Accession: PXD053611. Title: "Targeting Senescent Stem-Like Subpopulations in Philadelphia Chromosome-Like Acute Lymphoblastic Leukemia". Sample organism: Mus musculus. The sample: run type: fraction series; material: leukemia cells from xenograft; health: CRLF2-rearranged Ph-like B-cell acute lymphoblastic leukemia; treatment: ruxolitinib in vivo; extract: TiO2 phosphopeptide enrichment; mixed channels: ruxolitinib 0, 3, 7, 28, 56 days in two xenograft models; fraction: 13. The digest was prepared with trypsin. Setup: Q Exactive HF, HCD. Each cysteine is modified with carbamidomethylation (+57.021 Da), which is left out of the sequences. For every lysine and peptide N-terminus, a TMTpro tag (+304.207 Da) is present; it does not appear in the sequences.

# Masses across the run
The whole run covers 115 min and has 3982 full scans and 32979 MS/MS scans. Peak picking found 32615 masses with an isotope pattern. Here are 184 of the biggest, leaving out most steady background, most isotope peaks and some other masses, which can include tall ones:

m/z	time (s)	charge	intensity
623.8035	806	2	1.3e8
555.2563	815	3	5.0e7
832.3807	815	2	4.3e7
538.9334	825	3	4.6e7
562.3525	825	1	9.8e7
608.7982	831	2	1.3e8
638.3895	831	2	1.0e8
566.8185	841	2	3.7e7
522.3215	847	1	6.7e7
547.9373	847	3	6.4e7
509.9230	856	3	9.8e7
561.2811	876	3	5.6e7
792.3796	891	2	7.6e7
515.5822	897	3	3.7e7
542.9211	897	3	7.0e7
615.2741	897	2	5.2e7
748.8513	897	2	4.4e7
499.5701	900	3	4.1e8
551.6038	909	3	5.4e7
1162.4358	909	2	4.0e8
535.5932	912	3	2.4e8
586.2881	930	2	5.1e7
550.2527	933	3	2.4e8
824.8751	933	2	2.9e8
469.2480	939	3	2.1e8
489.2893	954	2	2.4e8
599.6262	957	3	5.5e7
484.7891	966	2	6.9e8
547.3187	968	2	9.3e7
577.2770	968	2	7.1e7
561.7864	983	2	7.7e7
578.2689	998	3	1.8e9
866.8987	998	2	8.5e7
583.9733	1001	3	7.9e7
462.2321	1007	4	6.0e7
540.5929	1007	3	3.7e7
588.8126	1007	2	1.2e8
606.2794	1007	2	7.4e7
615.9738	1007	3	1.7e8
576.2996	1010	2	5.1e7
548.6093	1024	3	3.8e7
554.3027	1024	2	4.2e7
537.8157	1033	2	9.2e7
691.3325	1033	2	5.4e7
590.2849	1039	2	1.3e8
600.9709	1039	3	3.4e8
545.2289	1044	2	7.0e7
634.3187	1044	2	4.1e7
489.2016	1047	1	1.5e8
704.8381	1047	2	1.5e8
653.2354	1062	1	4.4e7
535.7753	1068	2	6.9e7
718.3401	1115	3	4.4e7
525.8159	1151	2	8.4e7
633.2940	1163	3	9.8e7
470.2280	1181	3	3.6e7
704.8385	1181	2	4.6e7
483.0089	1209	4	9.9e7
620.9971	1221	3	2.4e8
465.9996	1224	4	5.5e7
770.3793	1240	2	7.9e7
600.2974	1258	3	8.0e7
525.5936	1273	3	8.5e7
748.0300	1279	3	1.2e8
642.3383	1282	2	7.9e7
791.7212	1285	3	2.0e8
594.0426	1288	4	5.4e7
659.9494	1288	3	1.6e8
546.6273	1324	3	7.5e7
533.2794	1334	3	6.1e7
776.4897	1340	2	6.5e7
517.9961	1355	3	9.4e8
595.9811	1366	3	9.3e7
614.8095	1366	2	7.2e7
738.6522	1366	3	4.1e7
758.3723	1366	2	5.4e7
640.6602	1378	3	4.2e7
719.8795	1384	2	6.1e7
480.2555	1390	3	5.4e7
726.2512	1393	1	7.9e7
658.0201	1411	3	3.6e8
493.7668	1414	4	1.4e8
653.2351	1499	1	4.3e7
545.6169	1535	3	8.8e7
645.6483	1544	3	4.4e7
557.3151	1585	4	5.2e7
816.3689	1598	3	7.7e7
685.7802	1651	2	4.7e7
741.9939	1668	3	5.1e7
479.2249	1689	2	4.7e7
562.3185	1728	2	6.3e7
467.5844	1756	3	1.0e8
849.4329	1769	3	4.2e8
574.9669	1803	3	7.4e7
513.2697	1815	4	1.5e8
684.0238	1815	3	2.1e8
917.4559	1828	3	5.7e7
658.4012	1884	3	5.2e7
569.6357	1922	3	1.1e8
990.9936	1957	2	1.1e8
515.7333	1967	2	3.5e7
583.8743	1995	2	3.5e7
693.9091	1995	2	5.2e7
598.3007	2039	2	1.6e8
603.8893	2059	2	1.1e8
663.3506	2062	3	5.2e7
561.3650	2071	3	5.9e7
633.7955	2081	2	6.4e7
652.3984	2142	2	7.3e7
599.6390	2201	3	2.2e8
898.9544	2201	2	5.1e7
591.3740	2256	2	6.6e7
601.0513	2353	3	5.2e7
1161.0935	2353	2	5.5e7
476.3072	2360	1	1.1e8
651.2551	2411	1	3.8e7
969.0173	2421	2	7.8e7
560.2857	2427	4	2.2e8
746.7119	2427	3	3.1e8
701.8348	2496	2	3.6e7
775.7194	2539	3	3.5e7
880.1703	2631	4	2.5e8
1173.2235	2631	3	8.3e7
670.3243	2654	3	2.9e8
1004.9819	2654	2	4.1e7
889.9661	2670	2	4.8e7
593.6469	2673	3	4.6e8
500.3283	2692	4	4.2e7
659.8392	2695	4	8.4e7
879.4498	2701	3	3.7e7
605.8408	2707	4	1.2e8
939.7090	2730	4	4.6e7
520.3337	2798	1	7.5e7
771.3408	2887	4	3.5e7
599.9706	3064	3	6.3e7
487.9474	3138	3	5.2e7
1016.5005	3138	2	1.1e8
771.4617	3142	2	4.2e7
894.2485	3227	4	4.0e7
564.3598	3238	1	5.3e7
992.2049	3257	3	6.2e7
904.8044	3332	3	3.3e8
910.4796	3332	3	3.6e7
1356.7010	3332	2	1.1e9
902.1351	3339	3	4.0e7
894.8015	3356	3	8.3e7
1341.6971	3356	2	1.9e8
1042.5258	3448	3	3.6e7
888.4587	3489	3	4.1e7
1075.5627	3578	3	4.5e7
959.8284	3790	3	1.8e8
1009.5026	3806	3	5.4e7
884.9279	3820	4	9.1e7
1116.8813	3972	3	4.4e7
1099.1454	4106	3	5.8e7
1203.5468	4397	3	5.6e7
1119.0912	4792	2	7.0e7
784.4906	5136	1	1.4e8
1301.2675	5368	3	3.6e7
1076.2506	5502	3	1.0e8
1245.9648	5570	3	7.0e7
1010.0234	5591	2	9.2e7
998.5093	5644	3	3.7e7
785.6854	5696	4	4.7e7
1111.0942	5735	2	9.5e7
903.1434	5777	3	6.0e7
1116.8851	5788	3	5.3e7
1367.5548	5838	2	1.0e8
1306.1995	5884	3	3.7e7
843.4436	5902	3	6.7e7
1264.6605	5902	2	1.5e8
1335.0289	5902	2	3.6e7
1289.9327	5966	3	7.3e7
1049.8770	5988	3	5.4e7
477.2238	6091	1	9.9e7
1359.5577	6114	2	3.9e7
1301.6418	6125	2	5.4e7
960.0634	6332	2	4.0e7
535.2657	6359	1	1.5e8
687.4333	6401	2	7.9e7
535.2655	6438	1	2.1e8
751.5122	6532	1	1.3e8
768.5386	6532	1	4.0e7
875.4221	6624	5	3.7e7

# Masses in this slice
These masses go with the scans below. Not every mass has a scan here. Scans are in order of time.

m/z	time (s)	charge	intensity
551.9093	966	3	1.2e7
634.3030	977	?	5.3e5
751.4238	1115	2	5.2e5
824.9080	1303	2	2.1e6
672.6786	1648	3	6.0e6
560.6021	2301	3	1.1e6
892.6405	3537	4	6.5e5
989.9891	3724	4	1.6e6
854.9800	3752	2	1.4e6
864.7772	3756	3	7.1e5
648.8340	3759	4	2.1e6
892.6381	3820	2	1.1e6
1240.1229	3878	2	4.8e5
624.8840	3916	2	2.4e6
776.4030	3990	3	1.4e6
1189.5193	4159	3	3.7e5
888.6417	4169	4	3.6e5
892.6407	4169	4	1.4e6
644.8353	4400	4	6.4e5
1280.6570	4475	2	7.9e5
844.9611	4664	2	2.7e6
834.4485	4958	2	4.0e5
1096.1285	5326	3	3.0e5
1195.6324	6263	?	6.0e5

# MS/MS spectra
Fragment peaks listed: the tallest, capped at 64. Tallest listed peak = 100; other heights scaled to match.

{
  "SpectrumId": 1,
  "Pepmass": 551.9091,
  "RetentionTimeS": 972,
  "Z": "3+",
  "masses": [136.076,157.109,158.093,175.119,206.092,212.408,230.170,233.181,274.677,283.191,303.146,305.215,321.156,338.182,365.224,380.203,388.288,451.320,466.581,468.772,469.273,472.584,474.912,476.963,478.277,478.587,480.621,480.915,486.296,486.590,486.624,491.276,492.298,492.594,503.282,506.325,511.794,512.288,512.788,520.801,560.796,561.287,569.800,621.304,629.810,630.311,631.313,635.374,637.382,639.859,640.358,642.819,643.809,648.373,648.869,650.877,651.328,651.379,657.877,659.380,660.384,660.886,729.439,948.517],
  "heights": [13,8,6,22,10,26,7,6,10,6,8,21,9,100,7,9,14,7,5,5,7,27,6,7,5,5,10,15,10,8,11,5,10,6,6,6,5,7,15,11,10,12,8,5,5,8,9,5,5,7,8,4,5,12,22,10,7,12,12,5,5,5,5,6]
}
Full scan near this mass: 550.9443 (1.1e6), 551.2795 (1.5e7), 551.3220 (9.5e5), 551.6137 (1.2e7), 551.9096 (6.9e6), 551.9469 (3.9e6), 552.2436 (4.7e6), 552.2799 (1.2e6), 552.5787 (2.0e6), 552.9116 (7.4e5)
Proposed peptides:
1. SRSY(+79.97)S(+79.97)RDYR	possible, 50%
2. SRS(+79.97)YS(+79.97)RDYR	unlikely, 10%
3. S(+79.97)RSYS(+79.97)RDYR	unlikely, 10%
4. SRS(+79.97)Y(+79.97)SRDYR	unlikely, 10%
5. something else	unlikely, 20%
Interpreted peaks for the leading candidate:
m/z 338.182: y2
m/z 175.119: y1
m/z 305.215: cleaved tag
m/z 136.076: Imm-Y
m/z 274.677: b2^2+
m/z 321.156: y2-NH3
m/z 157.109: y1-H2O
m/z 158.093: y1-NH3
m/z 635.374: b3

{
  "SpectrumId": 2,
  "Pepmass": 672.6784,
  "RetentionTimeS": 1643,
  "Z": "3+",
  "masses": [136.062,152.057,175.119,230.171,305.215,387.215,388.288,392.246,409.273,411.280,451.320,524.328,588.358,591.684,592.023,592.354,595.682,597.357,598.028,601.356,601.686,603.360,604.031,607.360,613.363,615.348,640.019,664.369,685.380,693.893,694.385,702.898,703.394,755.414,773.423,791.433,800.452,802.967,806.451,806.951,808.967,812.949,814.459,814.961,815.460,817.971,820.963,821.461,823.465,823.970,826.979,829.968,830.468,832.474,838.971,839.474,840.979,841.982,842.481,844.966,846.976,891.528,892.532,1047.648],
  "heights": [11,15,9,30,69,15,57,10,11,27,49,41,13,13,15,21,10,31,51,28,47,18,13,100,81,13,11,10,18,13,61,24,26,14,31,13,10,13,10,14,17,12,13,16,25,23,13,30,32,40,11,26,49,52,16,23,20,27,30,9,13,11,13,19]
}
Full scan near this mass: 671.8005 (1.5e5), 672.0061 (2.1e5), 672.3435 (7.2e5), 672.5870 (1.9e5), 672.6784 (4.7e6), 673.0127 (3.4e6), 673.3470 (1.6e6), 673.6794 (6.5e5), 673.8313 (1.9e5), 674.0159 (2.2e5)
Proposed peptides:
1. SS(+79.97)RSS(+79.97)PELTRK	possible, 60%
2. SSRS(+79.97)S(+79.97)PELTRK	unlikely, 20%
3. SS(+79.97)RS(+79.97)SPELTRK	unlikely, 10%
Interpreted peaks for the leading candidate:
m/z 305.215: cleaved tag
m/z 451.320: y1
m/z 524.328: y6^2+
m/z 411.280: y4^2+
m/z 1047.648: y6
m/z 640.019: prec-H3PO4^3+
m/z 392.246: b1

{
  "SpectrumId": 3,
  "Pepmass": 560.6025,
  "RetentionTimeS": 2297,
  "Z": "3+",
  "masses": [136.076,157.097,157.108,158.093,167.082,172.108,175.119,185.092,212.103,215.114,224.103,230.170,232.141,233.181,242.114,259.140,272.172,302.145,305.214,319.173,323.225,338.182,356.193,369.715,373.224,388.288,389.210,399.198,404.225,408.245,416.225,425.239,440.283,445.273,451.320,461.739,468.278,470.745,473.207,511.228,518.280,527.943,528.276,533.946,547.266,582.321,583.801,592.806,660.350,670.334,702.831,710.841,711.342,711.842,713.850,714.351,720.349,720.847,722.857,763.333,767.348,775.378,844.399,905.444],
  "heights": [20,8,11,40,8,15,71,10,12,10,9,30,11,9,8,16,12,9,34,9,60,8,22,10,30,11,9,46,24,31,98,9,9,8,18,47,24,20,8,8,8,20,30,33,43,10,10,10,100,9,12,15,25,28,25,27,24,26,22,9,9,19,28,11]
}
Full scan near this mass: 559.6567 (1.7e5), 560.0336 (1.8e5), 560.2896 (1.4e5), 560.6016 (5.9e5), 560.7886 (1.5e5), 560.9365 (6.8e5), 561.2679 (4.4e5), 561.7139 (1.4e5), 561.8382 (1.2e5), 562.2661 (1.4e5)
Proposed peptides:
1. YNRS(+79.97)DIMPSGR	confident, 99%
Interpreted peaks:
m/z 660.350: y6
m/z 416.225: y4
m/z 175.119: y1
m/z 461.739: b5-H3PO4^2+
m/z 399.198: y4-NH3
m/z 547.266: y5
m/z 158.093: y1-NH3
m/z 305.214: cleaved tag
m/z 528.276: prec-H3PO4^3+ 13C
m/z 844.399: y8-H3PO4
m/z 468.278: b1
m/z 404.225: b4-H3PO4^2+
m/z 136.076: Imm-Y
m/z 527.943: prec-H3PO4^3+
m/z 775.378: y7
m/z 232.141: y2
m/z 157.108: y1-H2O
m/z 185.092: internal PS
m/z 582.321: b2
m/z 369.715: b3^2+
m/z 583.801: b7-H3PO4^2+
m/z 215.114: y2-NH3
m/z 440.283: a1
m/z 319.173: y3
m/z 224.103: internal PSG-H2O
m/z 302.145: y3-NH3
m/z 518.280: b6-H3PO4^2+
m/z 157.097: internal PS-CO
m/z 167.082: internal PS-H2O
m/z 242.114: internal PSG

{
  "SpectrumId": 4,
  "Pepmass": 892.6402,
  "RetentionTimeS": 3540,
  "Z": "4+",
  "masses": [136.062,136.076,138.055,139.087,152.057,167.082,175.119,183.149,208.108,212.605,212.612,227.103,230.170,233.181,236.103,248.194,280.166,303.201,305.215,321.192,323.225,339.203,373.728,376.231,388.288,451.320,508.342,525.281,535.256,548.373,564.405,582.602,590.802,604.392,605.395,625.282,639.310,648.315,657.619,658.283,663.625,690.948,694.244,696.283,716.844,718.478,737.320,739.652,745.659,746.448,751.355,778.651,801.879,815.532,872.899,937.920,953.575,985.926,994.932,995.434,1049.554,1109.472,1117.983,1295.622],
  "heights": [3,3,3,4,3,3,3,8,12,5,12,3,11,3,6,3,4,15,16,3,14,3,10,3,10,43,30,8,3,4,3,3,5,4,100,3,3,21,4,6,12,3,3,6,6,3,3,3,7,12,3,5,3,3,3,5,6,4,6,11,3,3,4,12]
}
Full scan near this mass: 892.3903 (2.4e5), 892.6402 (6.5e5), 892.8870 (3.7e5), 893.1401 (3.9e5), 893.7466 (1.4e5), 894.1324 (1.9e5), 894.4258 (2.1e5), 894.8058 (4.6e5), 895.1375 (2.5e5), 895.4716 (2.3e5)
Proposed peptides:
1. GRLDSSEMDHS(+79.97)ENEDYTM(+15.99)SS(+79.97)PLPGK isolated at M+1	possible, 60%
2. GRLDSSEMDHS(+79.97)ENEDYTM(+15.99)S(+79.97)SPLPGK isolated at M+1	unlikely, 15%
3. GRLDSSEMDHS(+79.97)ENEDYT(+79.97)M(+15.99)SSPLPGK isolated at M+1	unlikely, 10%
4. GRLDSSEMDHS(+79.97)ENEDY(+79.97)TM(+15.99)SSPLPGK isolated at M+1	unlikely, 10%
Interpreted peaks for the leading candidate:
m/z 605.395: y3
m/z 451.320: y1
m/z 508.342: y2
m/z 648.315: b9^2+
m/z 305.215: cleaved tag
m/z 303.201: y3^2+
m/z 1295.622: b9
m/z 746.448: b4
m/z 995.434: b15-H3PO4^2+ 13C
m/z 373.728: b4^2+
m/z 525.281: b7^2+
m/z 696.283: b15^3+
m/z 994.932: b15-H3PO4^2+
m/z 716.844: b10^2+
m/z 590.802: b8^2+
m/z 136.076: Imm-Y
m/z 718.478: y4
m/z 639.310: b9-H2O^2+
m/z 815.532: y5
m/z 751.355: b11-H3PO4^2+
m/z 1049.554: b7
m/z 872.899: b13-H3PO4^2+

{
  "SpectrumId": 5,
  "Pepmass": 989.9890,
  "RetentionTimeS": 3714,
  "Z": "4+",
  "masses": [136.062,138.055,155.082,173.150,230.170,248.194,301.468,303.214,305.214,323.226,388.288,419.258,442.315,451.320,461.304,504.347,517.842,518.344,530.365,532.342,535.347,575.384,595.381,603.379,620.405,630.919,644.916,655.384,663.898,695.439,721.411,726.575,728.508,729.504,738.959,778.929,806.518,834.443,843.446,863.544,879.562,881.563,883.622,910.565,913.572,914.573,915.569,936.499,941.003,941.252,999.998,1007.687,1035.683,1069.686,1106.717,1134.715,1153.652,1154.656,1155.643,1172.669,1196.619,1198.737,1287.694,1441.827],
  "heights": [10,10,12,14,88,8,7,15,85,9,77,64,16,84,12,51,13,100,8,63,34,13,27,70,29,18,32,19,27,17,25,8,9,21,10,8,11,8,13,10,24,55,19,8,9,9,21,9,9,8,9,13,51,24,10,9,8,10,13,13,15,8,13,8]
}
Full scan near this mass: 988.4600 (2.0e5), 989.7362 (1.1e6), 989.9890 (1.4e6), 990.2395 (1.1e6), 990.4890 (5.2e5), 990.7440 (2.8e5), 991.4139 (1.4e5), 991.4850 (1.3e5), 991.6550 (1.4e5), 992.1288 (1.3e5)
Proposed peptides:
1. NLAKPGVTSTS(+79.97)DS(+79.97)EDEDDQEGEKK isolated at M+1	possible, 45%
2. NLAKPGVTST(+79.97)SDS(+79.97)EDEDDQEGEKK isolated at M+1	unlikely, 25%
3. NLAKPGVTS(+79.97)TSDS(+79.97)EDEDDQEGEKK isolated at M+1	unlikely, 10%
4. NLAKPGVTST(+79.97)S(+79.97)DSEDEDDQEGEKK isolated at M+1	unlikely, 10%
Interpreted peaks for the leading candidate:
m/z 518.344: b4^2+
m/z 305.214: cleaved tag
m/z 451.320: y1
m/z 603.379: b3
m/z 419.258: b1
m/z 532.342: b2
m/z 1035.683: b4
m/z 504.347: a2
m/z 535.347: y4^2+
m/z 644.916: b7^2+
m/z 663.898: y6^2+
m/z 595.381: b6^2+
m/z 721.411: y7^2+
m/z 1069.686: y4
m/z 883.622: y2
m/z 655.384: y6-NH3^2+
m/z 695.439: b8^2+
m/z 442.315: y2^2+
m/z 1007.687: a4
m/z 843.446: y9^2+
m/z 575.384: a3
m/z 155.082: internal PG
m/z 738.959: b9^2+
m/z 999.998: y12-H3PO4^2+
m/z 1441.827: y7
m/z 834.443: y9-H2O^2+
m/z 778.929: y8^2+
m/z 530.365: internal KP
m/z 1198.737: y5

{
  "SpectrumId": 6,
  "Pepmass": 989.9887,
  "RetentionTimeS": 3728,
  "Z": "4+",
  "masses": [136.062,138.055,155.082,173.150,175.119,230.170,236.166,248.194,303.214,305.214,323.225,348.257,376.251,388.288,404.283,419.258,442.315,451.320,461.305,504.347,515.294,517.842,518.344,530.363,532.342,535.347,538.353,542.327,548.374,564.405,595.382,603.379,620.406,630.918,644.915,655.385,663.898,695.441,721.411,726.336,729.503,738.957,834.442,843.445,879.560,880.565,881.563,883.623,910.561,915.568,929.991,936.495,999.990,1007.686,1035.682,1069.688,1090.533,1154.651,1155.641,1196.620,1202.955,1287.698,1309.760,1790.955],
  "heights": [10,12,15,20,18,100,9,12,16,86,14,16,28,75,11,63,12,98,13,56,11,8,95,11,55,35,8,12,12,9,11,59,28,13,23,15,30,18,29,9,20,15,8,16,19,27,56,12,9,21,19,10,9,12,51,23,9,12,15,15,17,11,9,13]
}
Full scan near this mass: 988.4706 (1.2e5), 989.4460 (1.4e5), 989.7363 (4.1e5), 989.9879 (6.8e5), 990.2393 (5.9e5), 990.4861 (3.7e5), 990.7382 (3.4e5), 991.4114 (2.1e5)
Proposed peptides:
1. NLAKPGVTSTS(+79.97)DS(+79.97)EDEDDQEGEKK isolated at M+1	possible, 55%
2. NLAKPGVTST(+79.97)SDS(+79.97)EDEDDQEGEKK isolated at M+1	unlikely, 25%
3. NLAKPGVTS(+79.97)TSDS(+79.97)EDEDDQEGEKK isolated at M+1	unlikely, 5%
Interpreted peaks for the leading candidate:
m/z 451.320: y1
m/z 518.344: b4^2+
m/z 305.214: cleaved tag
m/z 419.258: b1
m/z 603.379: b3
m/z 504.347: a2
m/z 532.342: b2
m/z 1035.682: b4
m/z 535.347: y4^2+
m/z 663.898: y6^2+
m/z 721.411: y7^2+
m/z 1069.688: y4
m/z 644.915: b7^2+
m/z 695.441: b8^2+
m/z 843.445: y9^2+
m/z 655.385: y6-NH3^2+
m/z 738.957: b9^2+
m/z 155.082: internal PG
m/z 1007.686: a4
m/z 442.315: y2^2+
m/z 883.623: y2
m/z 530.363: internal KP
m/z 595.382: b6^2+
m/z 999.990: y12-H3PO4^2+
m/z 1309.760: y6-NH3
m/z 834.442: y9-H2O^2+

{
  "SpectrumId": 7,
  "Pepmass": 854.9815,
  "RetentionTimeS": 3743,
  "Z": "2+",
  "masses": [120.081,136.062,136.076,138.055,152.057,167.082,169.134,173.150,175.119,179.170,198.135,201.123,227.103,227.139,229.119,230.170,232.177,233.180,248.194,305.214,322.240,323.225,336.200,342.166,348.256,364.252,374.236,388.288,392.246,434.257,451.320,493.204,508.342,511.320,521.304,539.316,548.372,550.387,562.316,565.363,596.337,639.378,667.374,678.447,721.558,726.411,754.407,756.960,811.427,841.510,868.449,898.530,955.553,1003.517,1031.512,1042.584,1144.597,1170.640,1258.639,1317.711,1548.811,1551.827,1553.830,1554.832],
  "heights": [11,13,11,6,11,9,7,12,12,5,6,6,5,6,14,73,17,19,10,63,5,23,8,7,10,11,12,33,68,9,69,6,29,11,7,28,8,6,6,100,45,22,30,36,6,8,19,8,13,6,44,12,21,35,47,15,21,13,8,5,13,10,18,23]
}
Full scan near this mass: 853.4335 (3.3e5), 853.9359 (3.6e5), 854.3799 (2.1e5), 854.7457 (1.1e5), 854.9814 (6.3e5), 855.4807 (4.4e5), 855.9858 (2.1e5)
Proposed peptides:
1. SFGASGGYIGGK	confident, 99%
Interpreted peaks:
m/z 565.363: y3
m/z 451.320: y1
m/z 392.246: b1
m/z 305.214: cleaved tag
m/z 1031.512: b8
m/z 596.337: b3
m/z 868.449: b7
m/z 678.447: y4
m/z 1003.517: a8
m/z 667.374: b4
m/z 508.342: y2
m/z 539.316: b2
m/z 639.378: a4
m/z 1144.597: b9
m/z 955.553: y7
m/z 754.407: b5
m/z 1042.584: y8
m/z 811.427: b6
m/z 1170.640: y10
m/z 898.530: y6
m/z 136.076: Imm-Y
m/z 511.320: a2
m/z 364.252: a1
m/z 120.081: Imm-F
m/z 726.411: a5
m/z 1258.639: b11
m/z 521.304: b2-H2O
m/z 841.510: y5
m/z 1317.711: y11

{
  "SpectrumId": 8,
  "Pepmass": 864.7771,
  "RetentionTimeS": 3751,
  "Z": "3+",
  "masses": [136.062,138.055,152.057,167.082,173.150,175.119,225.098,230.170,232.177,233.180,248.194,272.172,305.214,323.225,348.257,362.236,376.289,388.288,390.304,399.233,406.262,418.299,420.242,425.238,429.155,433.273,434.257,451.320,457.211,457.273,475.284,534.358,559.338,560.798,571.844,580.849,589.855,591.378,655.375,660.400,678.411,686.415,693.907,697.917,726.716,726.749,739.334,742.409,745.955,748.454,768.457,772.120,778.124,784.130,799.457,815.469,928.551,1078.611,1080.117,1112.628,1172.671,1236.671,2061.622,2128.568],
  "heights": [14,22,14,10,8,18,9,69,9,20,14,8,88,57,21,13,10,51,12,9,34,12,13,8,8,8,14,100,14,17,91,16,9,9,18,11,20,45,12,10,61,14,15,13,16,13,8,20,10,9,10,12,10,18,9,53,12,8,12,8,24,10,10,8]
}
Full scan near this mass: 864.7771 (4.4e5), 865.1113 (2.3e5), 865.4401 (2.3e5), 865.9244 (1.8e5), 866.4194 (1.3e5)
Proposed peptides:
1. TS(+79.97)PS(+79.97)KSPFLHSGM(+15.99)K	likely, 80%
2. TS(+79.97)PSKS(+79.97)PFLHSGM(+15.99)K	unlikely, 15%
Interpreted peaks for the leading candidate:
m/z 451.320: y1
m/z 475.284: b2-H3PO4
m/z 305.214: cleaved tag
m/z 678.411: y4-CH4SO
m/z 815.469: y5-CH4SO
m/z 591.378: y3-CH4SO
m/z 406.262: b1
m/z 1172.671: y8-CH4SO
m/z 742.409: y4
m/z 534.358: y2-CH4SO
m/z 928.551: y6-CH4SO
m/z 655.375: y3
m/z 1236.671: y8
m/z 429.155: internal HSGM(+15.99)
m/z 739.334: b4-H3PO4

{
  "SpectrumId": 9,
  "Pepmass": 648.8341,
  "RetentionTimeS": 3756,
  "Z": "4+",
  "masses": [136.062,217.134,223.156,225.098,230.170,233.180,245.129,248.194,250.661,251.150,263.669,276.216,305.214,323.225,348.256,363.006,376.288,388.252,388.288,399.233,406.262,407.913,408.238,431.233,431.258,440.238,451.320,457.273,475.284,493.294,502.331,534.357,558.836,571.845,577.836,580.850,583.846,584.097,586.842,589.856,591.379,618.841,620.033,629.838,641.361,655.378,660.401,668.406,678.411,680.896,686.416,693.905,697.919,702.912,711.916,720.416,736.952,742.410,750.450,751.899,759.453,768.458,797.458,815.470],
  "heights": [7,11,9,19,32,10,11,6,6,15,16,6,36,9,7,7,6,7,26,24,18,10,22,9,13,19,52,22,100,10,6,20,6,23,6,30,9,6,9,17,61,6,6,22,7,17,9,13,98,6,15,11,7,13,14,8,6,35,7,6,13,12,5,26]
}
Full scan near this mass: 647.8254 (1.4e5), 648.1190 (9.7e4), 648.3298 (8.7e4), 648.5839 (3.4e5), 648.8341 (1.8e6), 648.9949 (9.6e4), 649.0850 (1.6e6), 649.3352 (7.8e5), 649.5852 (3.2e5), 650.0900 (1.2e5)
Proposed peptides:
1. TSPS(+79.97)KS(+79.97)PFLHSGM(+15.99)K	possible, 45%
2. TS(+79.97)PSKS(+79.97)PFLHSGM(+15.99)K	possible, 45%
3. TS(+79.97)PS(+79.97)KSPFLHSGM(+15.99)K	unlikely, 5%
Interpreted peaks for the leading candidate:
m/z 475.284: b2-H2O
m/z 678.411: y4-CH4SO
m/z 591.379: y3-CH4SO
m/z 451.320: y1
m/z 305.214: cleaved tag
m/z 742.410: y4
m/z 815.470: y5-CH4SO
m/z 408.238: y5-CH4SO^2+
m/z 629.838: b6-H3PO4^2+
m/z 534.357: y2-CH4SO
m/z 440.238: y5^2+
m/z 406.262: b1
m/z 655.378: y3
m/z 493.294: b2
m/z 586.842: y8-CH4SO^2+
m/z 431.233: y5-H2O^2+
m/z 618.841: y8^2+
m/z 751.899: b8-H3PO4^2+

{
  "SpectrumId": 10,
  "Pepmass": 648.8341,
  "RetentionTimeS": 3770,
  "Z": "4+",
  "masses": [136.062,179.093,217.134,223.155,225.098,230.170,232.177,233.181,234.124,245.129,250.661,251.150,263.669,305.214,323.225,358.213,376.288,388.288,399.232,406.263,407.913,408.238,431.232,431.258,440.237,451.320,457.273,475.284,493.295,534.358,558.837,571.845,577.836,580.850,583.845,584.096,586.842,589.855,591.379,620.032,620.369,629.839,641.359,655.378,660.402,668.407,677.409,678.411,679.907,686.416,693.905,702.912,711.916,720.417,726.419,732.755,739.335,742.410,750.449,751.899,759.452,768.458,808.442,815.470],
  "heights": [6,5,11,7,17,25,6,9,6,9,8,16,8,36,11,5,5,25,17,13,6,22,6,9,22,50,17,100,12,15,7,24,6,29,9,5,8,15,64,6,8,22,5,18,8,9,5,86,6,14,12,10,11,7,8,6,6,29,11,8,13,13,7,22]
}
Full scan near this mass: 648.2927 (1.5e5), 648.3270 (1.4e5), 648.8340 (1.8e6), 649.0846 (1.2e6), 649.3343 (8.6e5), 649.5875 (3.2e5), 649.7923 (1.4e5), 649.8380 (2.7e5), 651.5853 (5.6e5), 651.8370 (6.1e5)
Proposed peptides:
1. TS(+79.97)PSKS(+79.97)PFLHSGM(+15.99)K	possible, 45%
2. TS(+79.97)PS(+79.97)KSPFLHSGM(+15.99)K	unlikely, 35%
3. TSPS(+79.97)KS(+79.97)PFLHSGM(+15.99)K	unlikely, 20%
Interpreted peaks for the leading candidate:
m/z 475.284: b2-H3PO4
m/z 678.411: y4-CH4SO
m/z 591.379: y3-CH4SO
m/z 451.320: y1
m/z 305.214: cleaved tag
m/z 742.410: y4
m/z 815.470: y5-CH4SO
m/z 629.839: b6-H3PO4^2+
m/z 408.238: y5-CH4SO^2+
m/z 440.237: y5^2+
m/z 655.378: y3
m/z 534.358: y2-CH4SO
m/z 406.263: b1
m/z 751.899: b8-H3PO4^2+
m/z 808.442: b9-H3PO4^2+
m/z 431.232: y5-H2O^2+
m/z 739.335: b4-H2O
m/z 358.213: internal PFL

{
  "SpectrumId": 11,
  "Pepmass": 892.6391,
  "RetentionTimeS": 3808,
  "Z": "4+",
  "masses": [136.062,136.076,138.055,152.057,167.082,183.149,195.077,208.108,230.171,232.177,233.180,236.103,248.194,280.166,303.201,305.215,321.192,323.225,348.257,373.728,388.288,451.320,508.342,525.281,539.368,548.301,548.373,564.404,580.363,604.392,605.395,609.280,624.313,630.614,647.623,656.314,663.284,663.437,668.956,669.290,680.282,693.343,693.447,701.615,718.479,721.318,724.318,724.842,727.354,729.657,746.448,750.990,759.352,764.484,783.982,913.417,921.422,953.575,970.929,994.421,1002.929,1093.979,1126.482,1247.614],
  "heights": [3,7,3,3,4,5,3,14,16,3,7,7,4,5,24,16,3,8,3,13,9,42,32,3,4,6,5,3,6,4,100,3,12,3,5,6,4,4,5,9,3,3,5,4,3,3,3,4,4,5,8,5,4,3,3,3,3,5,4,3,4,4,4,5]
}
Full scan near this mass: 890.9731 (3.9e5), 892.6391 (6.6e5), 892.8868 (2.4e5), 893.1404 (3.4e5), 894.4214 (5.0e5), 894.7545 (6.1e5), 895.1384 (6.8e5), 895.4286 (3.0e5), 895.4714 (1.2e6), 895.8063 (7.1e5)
Proposed peptides:
1. GRLDSSEM(+15.99)DHS(+79.97)ENEDYTMSS(+79.97)PLPGK isolated at M+1	possible, 50%
2. GRLDSSEM(+15.99)DHS(+79.97)ENEDYTMS(+79.97)SPLPGK isolated at M+1	unlikely, 15%
3. GRLDSSEM(+15.99)DHS(+79.97)ENEDY(+79.97)TMSSPLPGK isolated at M+1	unlikely, 10%
4. GRLDSSEM(+15.99)DHS(+79.97)ENEDYT(+79.97)MSSPLPGK isolated at M+1	unlikely, 5%
5. something else	unlikely, 20%
Interpreted peaks for the leading candidate:
m/z 605.395: y3
m/z 451.320: y1
m/z 508.342: y2
m/z 303.201: y3^2+
m/z 305.215: cleaved tag
m/z 373.728: b4^2+
m/z 746.448: b4
m/z 136.076: Imm-Y
m/z 656.314: b9^2+
m/z 1247.614: b9-CH4SO
m/z 759.352: b11-H3PO4^2+
m/z 701.615: b15^3+
m/z 1002.929: b15-H3PO4^2+
m/z 724.842: b10^2+
m/z 718.479: y4
m/z 525.281: b7^2+

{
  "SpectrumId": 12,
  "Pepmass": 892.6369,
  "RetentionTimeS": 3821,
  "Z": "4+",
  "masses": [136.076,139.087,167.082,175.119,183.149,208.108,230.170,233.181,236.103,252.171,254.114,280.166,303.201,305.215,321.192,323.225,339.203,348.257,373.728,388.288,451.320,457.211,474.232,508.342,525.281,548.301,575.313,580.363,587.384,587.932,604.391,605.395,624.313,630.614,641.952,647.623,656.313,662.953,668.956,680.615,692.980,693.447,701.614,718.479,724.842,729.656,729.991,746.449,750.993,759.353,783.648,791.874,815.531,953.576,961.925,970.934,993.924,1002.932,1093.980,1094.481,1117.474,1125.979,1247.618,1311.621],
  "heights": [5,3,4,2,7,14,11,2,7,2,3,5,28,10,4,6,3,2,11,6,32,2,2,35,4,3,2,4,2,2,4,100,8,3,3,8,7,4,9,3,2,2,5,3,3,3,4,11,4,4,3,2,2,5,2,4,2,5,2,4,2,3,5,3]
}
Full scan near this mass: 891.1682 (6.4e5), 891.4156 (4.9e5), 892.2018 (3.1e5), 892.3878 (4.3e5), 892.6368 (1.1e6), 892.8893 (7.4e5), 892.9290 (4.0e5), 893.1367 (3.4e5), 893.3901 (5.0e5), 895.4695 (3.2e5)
Proposed peptides:
1. GRLDSSEM(+15.99)DHS(+79.97)ENEDYTMSS(+79.97)PLPGK isolated at M+1	possible, 50%
2. GRLDSSEM(+15.99)DHS(+79.97)ENEDYTMS(+79.97)SPLPGK isolated at M+1	unlikely, 15%
3. GRLDSSEM(+15.99)DHS(+79.97)ENEDYT(+79.97)MSSPLPGK isolated at M+1	unlikely, 10%
4. GRLDSSEM(+15.99)DHS(+79.97)ENEDY(+79.97)TMSSPLPGK isolated at M+1	unlikely, 10%
5. something else	unlikely, 15%
Interpreted peaks for the leading candidate:
m/z 605.395: y3
m/z 508.342: y2
m/z 451.320: y1
m/z 303.201: y3^2+
m/z 373.728: b4^2+
m/z 746.449: b4
m/z 305.215: cleaved tag
m/z 656.313: b9^2+
m/z 1247.618: b9-CH4SO
m/z 701.614: b15^3+
m/z 136.076: Imm-Y
m/z 1002.932: b15-H3PO4^2+
m/z 759.353: b11-H3PO4^2+
m/z 525.281: b7^2+
m/z 1311.621: b9
m/z 718.479: y4
m/z 724.842: b10^2+
m/z 815.531: y5
m/z 587.384: y3-H2O

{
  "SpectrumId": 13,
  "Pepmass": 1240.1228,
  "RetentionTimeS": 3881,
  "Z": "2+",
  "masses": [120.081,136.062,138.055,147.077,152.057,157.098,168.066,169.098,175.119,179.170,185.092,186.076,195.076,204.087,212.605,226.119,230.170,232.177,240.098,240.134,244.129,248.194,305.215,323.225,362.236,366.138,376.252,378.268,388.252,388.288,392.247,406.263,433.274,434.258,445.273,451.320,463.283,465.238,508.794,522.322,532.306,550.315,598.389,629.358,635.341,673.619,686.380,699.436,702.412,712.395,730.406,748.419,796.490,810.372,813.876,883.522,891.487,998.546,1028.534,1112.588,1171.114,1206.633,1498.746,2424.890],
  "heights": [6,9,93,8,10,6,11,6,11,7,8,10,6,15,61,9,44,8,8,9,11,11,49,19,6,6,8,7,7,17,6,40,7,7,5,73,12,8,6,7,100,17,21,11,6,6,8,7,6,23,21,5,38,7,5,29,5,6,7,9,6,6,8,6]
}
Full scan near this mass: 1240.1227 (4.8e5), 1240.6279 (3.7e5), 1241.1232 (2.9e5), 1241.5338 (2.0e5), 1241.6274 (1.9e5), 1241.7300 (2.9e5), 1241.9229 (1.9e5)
Proposed peptides:
1. TGSPT(+79.97)PSNQLNDSPTFK	possible, 45%
2. TGSPTPS(+79.97)NQLNDSPTFK	unlikely, 35%
3. TGS(+79.97)PTPSNQLNDSPTFK	unlikely, 15%
Interpreted peaks for the leading candidate:
m/z 532.306: b3-H2O
m/z 451.320: y1
m/z 305.215: cleaved tag
m/z 406.263: b1
m/z 796.490: y4
m/z 883.522: y5
m/z 730.406: b5-H3PO4
m/z 598.389: y2
m/z 550.315: b3
m/z 463.283: b2
m/z 629.358: b4-H2O
m/z 1112.588: y7
m/z 185.092: internal SP
m/z 1498.746: b12-H3PO4
m/z 699.436: y3
m/z 1028.534: b8-H3PO4
m/z 522.322: a3
m/z 378.268: a1
m/z 810.372: b5-H2O
m/z 998.546: y6
m/z 157.098: internal SP-CO
m/z 120.081: Imm-F
m/z 445.273: b2-H2O

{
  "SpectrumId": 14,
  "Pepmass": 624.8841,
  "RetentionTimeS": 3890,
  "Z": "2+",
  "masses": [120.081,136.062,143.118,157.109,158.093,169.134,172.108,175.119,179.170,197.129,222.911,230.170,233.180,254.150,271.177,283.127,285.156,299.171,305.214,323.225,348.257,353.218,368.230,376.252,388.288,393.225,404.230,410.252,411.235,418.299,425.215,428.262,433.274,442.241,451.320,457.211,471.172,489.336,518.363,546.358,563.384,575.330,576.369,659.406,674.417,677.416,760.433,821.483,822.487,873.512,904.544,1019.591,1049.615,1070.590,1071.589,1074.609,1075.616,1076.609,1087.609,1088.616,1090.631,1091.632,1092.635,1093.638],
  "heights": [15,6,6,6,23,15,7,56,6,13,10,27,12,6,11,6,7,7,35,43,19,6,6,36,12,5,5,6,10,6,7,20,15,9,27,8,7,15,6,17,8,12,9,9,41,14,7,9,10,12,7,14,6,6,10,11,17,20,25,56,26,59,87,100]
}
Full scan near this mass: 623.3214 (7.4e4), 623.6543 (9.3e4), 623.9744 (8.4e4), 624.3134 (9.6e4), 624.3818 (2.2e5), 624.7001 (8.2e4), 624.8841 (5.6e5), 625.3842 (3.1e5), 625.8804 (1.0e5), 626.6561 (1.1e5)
Proposed peptides:
1. AISTLNGLR	confident, 99%
Interpreted peaks:
m/z 175.119: y1
m/z 376.252: b1
m/z 305.214: cleaved tag
m/z 158.093: y1-NH3
m/z 348.257: a1
m/z 489.336: b2
m/z 677.416: b4
m/z 873.512: y8
m/z 271.177: y2-NH3
m/z 442.241: y4-NH3
m/z 576.369: b3
m/z 659.406: b4-H2O
m/z 760.433: y7
m/z 285.156: internal LNG
m/z 904.544: b6
m/z 157.109: y1-H2O

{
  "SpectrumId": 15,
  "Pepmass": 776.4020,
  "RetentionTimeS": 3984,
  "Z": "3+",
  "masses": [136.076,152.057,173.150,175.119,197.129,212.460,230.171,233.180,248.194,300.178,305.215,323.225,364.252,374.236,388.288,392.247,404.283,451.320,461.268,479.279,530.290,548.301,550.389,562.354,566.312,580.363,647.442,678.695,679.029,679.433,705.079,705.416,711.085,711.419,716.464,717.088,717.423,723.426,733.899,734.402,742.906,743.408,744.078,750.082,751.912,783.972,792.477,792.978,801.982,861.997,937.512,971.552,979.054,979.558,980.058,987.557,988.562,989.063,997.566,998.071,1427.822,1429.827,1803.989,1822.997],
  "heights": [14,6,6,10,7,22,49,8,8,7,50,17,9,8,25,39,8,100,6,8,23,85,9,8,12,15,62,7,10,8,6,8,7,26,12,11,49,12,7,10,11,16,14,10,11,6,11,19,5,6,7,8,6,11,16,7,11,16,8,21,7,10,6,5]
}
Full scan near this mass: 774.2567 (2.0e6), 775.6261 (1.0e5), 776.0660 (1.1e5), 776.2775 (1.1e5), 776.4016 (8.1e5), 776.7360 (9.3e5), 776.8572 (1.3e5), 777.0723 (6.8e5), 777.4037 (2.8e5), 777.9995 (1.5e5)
Proposed peptides:
1. SSS(+79.97)PVTELTARS(+79.97)PVK	likely, 75%
2. SSS(+79.97)PVT(+79.97)ELTARSPVK	unlikely, 10%
3. SSSPVT(+79.97)ELTARS(+79.97)PVK	unlikely, 5%
Interpreted peaks for the leading candidate:
m/z 451.320: y1
m/z 548.301: b3-H3PO4
m/z 647.442: y3
m/z 305.215: cleaved tag
m/z 392.247: b1
m/z 792.978: y12-H3PO4^2+ 13C
m/z 743.408: y10^2+
m/z 716.464: y4-H3PO4
m/z 792.477: y12-H3PO4^2+
m/z 734.402: y10-H2O^2+
m/z 364.252: a1
m/z 550.389: y2
m/z 479.279: b2
m/z 461.268: b2-H2O

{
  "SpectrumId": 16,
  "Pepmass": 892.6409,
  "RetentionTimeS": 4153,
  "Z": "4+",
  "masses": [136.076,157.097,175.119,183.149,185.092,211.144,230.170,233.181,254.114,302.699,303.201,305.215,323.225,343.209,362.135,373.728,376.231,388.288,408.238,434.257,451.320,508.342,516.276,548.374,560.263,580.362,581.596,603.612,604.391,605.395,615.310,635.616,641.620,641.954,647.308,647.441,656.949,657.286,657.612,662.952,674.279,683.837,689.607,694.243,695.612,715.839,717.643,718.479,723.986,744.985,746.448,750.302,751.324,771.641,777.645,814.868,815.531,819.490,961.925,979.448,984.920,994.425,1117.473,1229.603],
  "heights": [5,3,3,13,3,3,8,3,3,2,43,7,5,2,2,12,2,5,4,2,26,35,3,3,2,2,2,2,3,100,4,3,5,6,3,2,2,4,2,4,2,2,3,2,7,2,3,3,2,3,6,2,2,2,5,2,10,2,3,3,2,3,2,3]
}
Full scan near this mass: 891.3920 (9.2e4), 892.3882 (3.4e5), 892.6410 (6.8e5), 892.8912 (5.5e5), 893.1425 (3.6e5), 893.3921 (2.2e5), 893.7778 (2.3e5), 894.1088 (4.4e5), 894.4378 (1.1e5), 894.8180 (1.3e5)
Proposed peptides:
1. GRLDS(+79.97)SEM(+15.99)DHSENEDYTMSS(+79.97)PLPGK isolated at M+1	possible, 45%
2. GRLDS(+79.97)SEM(+15.99)DHSENEDYTMS(+79.97)SPLPGK isolated at M+1	unlikely, 10%
3. GRLDS(+79.97)SEM(+15.99)DHS(+79.97)ENEDYTMSSPLPGK isolated at M+1	unlikely, 10%
4. GRLDS(+79.97)SEM(+15.99)DHSENEDYT(+79.97)MSSPLPGK isolated at M+1	unlikely, 10%
5. something else	unlikely, 25%
Interpreted peaks for the leading candidate:
m/z 605.395: y3
m/z 303.201: y3^2+
m/z 508.342: y2
m/z 451.320: y1
m/z 183.149: internal PL-CO
m/z 373.728: b4^2+
m/z 815.531: y5
m/z 305.215: cleaved tag
m/z 746.448: b4
m/z 136.076: Imm-Y
m/z 408.238: b5-H3PO4^2+
m/z 211.144: internal PL
m/z 647.308: b9-H3PO4^2+
m/z 718.479: y4
m/z 516.276: b7-H3PO4^2+
m/z 715.839: b10-H3PO4^2+

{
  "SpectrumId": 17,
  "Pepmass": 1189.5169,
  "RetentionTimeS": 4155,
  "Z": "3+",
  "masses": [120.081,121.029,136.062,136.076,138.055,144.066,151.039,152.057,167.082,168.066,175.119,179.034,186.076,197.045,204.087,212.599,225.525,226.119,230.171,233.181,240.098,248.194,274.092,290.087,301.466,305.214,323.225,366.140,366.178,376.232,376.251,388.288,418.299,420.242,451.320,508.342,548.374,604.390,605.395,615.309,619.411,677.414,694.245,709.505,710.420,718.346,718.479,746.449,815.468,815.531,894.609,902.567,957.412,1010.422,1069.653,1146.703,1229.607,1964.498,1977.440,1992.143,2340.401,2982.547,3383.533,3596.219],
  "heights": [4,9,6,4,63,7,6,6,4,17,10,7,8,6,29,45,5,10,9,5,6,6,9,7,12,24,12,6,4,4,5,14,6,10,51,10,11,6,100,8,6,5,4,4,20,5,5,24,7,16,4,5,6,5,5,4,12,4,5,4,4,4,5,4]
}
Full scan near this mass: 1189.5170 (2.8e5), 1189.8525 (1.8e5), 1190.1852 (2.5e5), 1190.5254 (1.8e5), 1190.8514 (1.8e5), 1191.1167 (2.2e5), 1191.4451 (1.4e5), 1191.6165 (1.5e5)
Proposed peptides:
1. GRLDSSEM(+15.99)DHSENEDYT(+79.97)MS(+79.97)SPLPGK	unlikely, 10%
2. GRLDS(+79.97)S(+79.97)EMDHSENEDYTM(+15.99)SSPLPGK	unlikely, 10%
3. GRLDSSEMDHSENEDY(+79.97)TM(+15.99)S(+79.97)SPLPGK	unlikely, 10%
4. GRLDS(+79.97)SEMDHS(+79.97)ENEDYTM(+15.99)SSPLPGK	unlikely, 10%
5. something else	possible, 60%
Interpreted peaks for the leading candidate:
m/z 605.395: y3
m/z 451.320: y1
m/z 305.214: cleaved tag
m/z 746.449: b4
m/z 815.531: y5
m/z 508.342: y2
m/z 815.468: b5-H2O
m/z 718.479: y4
m/z 902.567: y6
m/z 136.076: Imm-Y

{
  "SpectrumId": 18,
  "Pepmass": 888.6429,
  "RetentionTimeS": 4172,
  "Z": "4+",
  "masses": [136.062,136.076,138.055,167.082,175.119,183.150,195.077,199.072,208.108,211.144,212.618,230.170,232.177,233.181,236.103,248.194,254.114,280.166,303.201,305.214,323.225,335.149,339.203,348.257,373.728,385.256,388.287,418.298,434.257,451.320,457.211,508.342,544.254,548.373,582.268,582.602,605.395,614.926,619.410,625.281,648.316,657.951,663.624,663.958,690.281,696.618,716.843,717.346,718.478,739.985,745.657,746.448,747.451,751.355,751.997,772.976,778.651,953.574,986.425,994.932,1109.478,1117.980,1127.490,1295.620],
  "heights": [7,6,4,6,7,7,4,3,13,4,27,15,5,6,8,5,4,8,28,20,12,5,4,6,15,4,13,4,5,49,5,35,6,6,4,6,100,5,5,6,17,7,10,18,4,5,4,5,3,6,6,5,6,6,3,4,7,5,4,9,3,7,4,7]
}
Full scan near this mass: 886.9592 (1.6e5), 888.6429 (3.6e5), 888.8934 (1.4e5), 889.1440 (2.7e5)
Proposed peptides:
1. GRLDSSEMDHS(+79.97)ENEDYTMSS(+79.97)PLPGK isolated at M+1	possible, 55%
2. GRLDSSEMDHS(+79.97)ENEDYTMS(+79.97)SPLPGK isolated at M+1	unlikely, 15%
3. GRLDSSEMDHS(+79.97)ENEDYT(+79.97)MSSPLPGK isolated at M+1	unlikely, 10%
4. GRLDSSEMDHS(+79.97)ENEDY(+79.97)TMSSPLPGK isolated at M+1	unlikely, 5%
Interpreted peaks for the leading candidate:
m/z 605.395: y3
m/z 451.320: y1
m/z 508.342: y2
m/z 303.201: y3^2+
m/z 305.214: cleaved tag
m/z 648.316: b9^2+
m/z 373.728: b4^2+
m/z 994.932: b15-H3PO4^2+
m/z 183.150: internal PL-CO
m/z 1295.620: b9
m/z 136.076: Imm-Y
m/z 747.451: b4 13C
m/z 751.355: b11-H3PO4^2+
m/z 746.448: b4
m/z 717.346: b10^2+ 13C
m/z 614.926: b13^3+
m/z 211.144: internal PL
m/z 716.843: b10^2+
m/z 718.478: y4

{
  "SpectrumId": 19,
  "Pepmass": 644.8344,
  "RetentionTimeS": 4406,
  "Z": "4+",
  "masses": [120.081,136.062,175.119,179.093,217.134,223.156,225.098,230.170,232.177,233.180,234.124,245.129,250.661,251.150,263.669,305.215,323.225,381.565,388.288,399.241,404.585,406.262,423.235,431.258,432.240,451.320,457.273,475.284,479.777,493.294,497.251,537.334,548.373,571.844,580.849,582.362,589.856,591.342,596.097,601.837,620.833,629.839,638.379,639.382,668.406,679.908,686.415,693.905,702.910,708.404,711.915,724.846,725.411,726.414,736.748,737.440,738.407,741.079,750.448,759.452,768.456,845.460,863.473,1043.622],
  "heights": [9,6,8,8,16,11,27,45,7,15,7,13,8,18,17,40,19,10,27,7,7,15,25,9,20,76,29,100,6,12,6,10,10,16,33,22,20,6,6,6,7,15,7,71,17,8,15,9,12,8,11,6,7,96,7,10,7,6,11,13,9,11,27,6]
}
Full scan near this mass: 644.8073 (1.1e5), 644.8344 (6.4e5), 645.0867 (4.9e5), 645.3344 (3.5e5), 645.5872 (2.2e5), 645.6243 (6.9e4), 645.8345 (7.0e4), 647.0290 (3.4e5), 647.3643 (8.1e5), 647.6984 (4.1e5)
Proposed peptides:
1. TSPSKS(+79.97)PFLHS(+79.97)GMK	possible, 45%
2. TSPS(+79.97)KS(+79.97)PFLHSGMK	unlikely, 20%
3. TS(+79.97)PSKS(+79.97)PFLHSGMK	unlikely, 20%
4. TSPS(+79.97)KSPFLHS(+79.97)GMK	unlikely, 5%
Interpreted peaks for the leading candidate:
m/z 475.284: b2-H2O
m/z 451.320: y1
m/z 639.382: y3
m/z 305.215: cleaved tag
m/z 423.235: y5-H3PO4^2+
m/z 582.362: y2
m/z 589.856: b6-H3PO4^2+
m/z 629.839: b6-H2O^2+
m/z 406.262: b1
m/z 493.294: b2
m/z 845.460: y5-H3PO4
m/z 711.915: b8-H3PO4^2+
m/z 120.081: Imm-F
m/z 768.456: b9-H3PO4^2+
m/z 708.404: y4-H3PO4
m/z 638.379: b7-H3PO4^2+
m/z 601.837: y8-H3PO4^2+
m/z 479.777: y6-H3PO4^2+

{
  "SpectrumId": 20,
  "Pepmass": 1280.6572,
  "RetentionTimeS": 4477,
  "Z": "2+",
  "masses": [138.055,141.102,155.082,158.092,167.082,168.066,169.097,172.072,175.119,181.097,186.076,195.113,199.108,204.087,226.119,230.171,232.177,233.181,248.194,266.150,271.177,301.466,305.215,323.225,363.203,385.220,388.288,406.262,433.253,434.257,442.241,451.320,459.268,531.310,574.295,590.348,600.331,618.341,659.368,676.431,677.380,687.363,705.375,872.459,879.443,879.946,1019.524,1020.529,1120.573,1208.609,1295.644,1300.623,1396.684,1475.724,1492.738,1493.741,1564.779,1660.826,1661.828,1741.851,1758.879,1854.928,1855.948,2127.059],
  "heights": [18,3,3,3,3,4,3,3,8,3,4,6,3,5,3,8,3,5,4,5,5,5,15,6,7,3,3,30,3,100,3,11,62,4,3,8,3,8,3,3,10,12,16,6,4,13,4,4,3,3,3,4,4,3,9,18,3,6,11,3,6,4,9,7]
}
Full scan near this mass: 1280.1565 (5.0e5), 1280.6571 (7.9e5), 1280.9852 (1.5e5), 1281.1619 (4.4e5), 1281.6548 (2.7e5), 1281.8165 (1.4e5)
Proposed peptides:
1. EPSSIIAFALS(+79.97)CKEYR isolated at M+1	possible, 50%
2. EPSSIIAFALSCKEY(+79.97)R isolated at M+1	unlikely, 20%
3. something else	unlikely, 30%
Interpreted peaks for the leading candidate:
m/z 434.257: b1
m/z 406.262: a1
m/z 705.375: b4
m/z 305.215: cleaved tag
m/z 687.363: b4-H2O
m/z 677.380: a4
m/z 618.341: b3
m/z 175.119: y1
m/z 590.348: a3
m/z 531.310: b2
m/z 600.331: b3-H2O
m/z 158.092: y1-NH3

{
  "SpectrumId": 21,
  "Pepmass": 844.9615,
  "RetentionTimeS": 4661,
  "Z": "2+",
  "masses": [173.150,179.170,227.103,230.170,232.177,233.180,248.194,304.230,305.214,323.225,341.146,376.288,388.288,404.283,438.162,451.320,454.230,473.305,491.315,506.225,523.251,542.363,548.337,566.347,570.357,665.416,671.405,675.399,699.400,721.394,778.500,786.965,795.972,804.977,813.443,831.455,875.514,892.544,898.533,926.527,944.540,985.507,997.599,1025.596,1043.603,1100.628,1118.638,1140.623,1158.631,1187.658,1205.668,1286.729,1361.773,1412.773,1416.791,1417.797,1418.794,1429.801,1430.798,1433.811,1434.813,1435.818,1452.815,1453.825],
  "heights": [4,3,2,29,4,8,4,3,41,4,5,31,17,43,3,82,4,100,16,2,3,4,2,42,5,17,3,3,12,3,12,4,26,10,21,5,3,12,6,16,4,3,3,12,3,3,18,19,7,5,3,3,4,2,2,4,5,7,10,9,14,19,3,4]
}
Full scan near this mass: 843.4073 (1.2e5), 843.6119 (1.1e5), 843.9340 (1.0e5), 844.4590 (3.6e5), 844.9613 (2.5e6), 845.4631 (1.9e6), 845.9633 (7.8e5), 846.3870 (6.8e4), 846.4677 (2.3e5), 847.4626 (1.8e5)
Proposed peptides:
1. VS(+79.97)PENLVDK	confident, 99%
Interpreted peaks:
m/z 473.305: b2-H3PO4
m/z 451.320: y1
m/z 404.283: b1
m/z 566.347: y2
m/z 305.214: cleaved tag
m/z 376.288: a1
m/z 795.972: prec-H3PO4^2+
m/z 813.443: b5-H3PO4
m/z 1140.623: b8-H3PO4
m/z 1118.638: y7
m/z 665.416: y3
m/z 926.527: b6-H3PO4
m/z 892.544: y5
m/z 778.500: y4
m/z 699.400: b4-H3PO4
m/z 1025.596: b7-H3PO4
m/z 341.146: internal PEN
m/z 1187.658: y8-H3PO4
m/z 570.357: b3-H3PO4
m/z 454.230: internal PENL
m/z 1100.628: y7-H2O
m/z 875.514: y5-NH3
m/z 548.337: y2-H2O
m/z 227.103: internal PE

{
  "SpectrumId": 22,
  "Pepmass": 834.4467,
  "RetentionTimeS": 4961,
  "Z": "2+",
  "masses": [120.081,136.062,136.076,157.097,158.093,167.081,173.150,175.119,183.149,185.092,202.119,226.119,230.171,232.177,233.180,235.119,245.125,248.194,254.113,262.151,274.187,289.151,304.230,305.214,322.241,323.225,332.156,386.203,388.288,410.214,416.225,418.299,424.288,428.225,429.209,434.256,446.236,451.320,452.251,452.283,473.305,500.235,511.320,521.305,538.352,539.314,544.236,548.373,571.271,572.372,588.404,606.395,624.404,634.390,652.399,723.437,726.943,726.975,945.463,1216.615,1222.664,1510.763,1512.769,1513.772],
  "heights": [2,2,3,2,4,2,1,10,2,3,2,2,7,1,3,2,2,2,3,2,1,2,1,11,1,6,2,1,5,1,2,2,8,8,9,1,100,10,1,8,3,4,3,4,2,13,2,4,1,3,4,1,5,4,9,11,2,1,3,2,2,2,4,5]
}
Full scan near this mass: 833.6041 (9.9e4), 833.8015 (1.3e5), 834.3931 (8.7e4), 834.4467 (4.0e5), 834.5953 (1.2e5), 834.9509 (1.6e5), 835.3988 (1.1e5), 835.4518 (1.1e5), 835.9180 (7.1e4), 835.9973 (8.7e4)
Proposed peptides:
1. FSIAPSSLDPSSR	probable, 90%
Interpreted peaks:
m/z 446.236: y4
m/z 539.314: b2
m/z 305.214: cleaved tag
m/z 723.437: b4
m/z 175.119: y1
m/z 429.209: y4-NH3
m/z 652.399: b3
m/z 452.283: b1
m/z 424.288: a1
m/z 428.225: y4-H2O
m/z 624.404: a3
m/z 158.093: y1-NH3
m/z 521.305: b2-H2O
m/z 634.390: b3-H2O
m/z 500.235: internal PSSLD
m/z 185.092: internal PS
m/z 945.463: y9
m/z 511.320: a2
m/z 120.081: Imm-F
m/z 1222.664: b9
m/z 332.156: y3-NH3
m/z 544.236: y5-NH3
m/z 262.151: y2
m/z 245.125: y2-NH3
m/z 157.097: internal PS-CO
m/z 1216.615: y12
m/z 167.081: internal PS-H2O

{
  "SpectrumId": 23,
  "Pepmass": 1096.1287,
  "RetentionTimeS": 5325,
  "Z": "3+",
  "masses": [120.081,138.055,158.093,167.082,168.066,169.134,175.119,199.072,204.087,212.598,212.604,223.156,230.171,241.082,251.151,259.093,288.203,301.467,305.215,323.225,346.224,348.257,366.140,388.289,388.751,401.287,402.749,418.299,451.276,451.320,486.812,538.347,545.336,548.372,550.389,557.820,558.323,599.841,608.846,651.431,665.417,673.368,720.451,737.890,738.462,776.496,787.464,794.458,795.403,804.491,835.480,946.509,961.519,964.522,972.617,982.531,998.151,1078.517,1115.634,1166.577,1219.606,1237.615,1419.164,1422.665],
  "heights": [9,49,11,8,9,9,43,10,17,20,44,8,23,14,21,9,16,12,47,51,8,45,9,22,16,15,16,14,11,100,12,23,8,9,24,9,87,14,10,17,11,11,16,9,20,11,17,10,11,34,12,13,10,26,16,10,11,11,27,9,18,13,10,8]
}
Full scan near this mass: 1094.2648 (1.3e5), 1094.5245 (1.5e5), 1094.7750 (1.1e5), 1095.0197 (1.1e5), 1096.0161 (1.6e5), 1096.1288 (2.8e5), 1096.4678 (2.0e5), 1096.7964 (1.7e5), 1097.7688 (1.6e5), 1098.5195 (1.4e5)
Proposed peptides: unidentified

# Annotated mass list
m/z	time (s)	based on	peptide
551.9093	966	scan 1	SRSY(+79.97)S(+79.97)RDYR (only a guess)
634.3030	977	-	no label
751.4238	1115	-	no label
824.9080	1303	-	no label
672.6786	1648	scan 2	SS(+79.97)RSS(+79.97)PELTRK (site uncertain)
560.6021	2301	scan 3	YNRS(+79.97)DIMPSGR
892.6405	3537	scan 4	GRLDSSEMDHS(+79.97)ENEDYTM(+15.99)SS(+79.97)PLPGK isolated at M+1 (site uncertain)
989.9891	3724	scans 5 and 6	NLAKPGVTSTS(+79.97)DS(+79.97)EDEDDQEGEKK isolated at M+1 (site uncertain)
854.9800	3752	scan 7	SFGASGGYIGGK
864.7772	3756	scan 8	TS(+79.97)PS(+79.97)KSPFLHSGM(+15.99)K (site uncertain)
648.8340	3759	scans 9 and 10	TSPS(+79.97)KS(+79.97)PFLHSGM(+15.99)K (site uncertain)
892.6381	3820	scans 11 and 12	GRLDSSEM(+15.99)DHS(+79.97)ENEDYTMSS(+79.97)PLPGK isolated at M+1 (site uncertain)
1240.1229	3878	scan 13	TGSPT(+79.97)PSNQLNDSPTFK (site uncertain)
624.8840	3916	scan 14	AISTLNGLR
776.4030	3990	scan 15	SSS(+79.97)PVTELTARS(+79.97)PVK (site uncertain)
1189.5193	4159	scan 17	GRLDSSEM(+15.99)DHSENEDYT(+79.97)MS(+79.97)SPLPGK (only a guess)
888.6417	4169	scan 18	GRLDSSEMDHS(+79.97)ENEDYTMSS(+79.97)PLPGK isolated at M+1 (site uncertain)
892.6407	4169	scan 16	GRLDS(+79.97)SEM(+15.99)DHSENEDYTMSS(+79.97)PLPGK isolated at M+1 (only a guess)
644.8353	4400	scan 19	TSPSKS(+79.97)PFLHS(+79.97)GMK (site uncertain)
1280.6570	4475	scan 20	EPSSIIAFALS(+79.97)CKEYR isolated at M+1 (uncertain)
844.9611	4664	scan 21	VS(+79.97)PENLVDK
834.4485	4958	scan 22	FSIAPSSLDPSSR
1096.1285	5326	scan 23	no label
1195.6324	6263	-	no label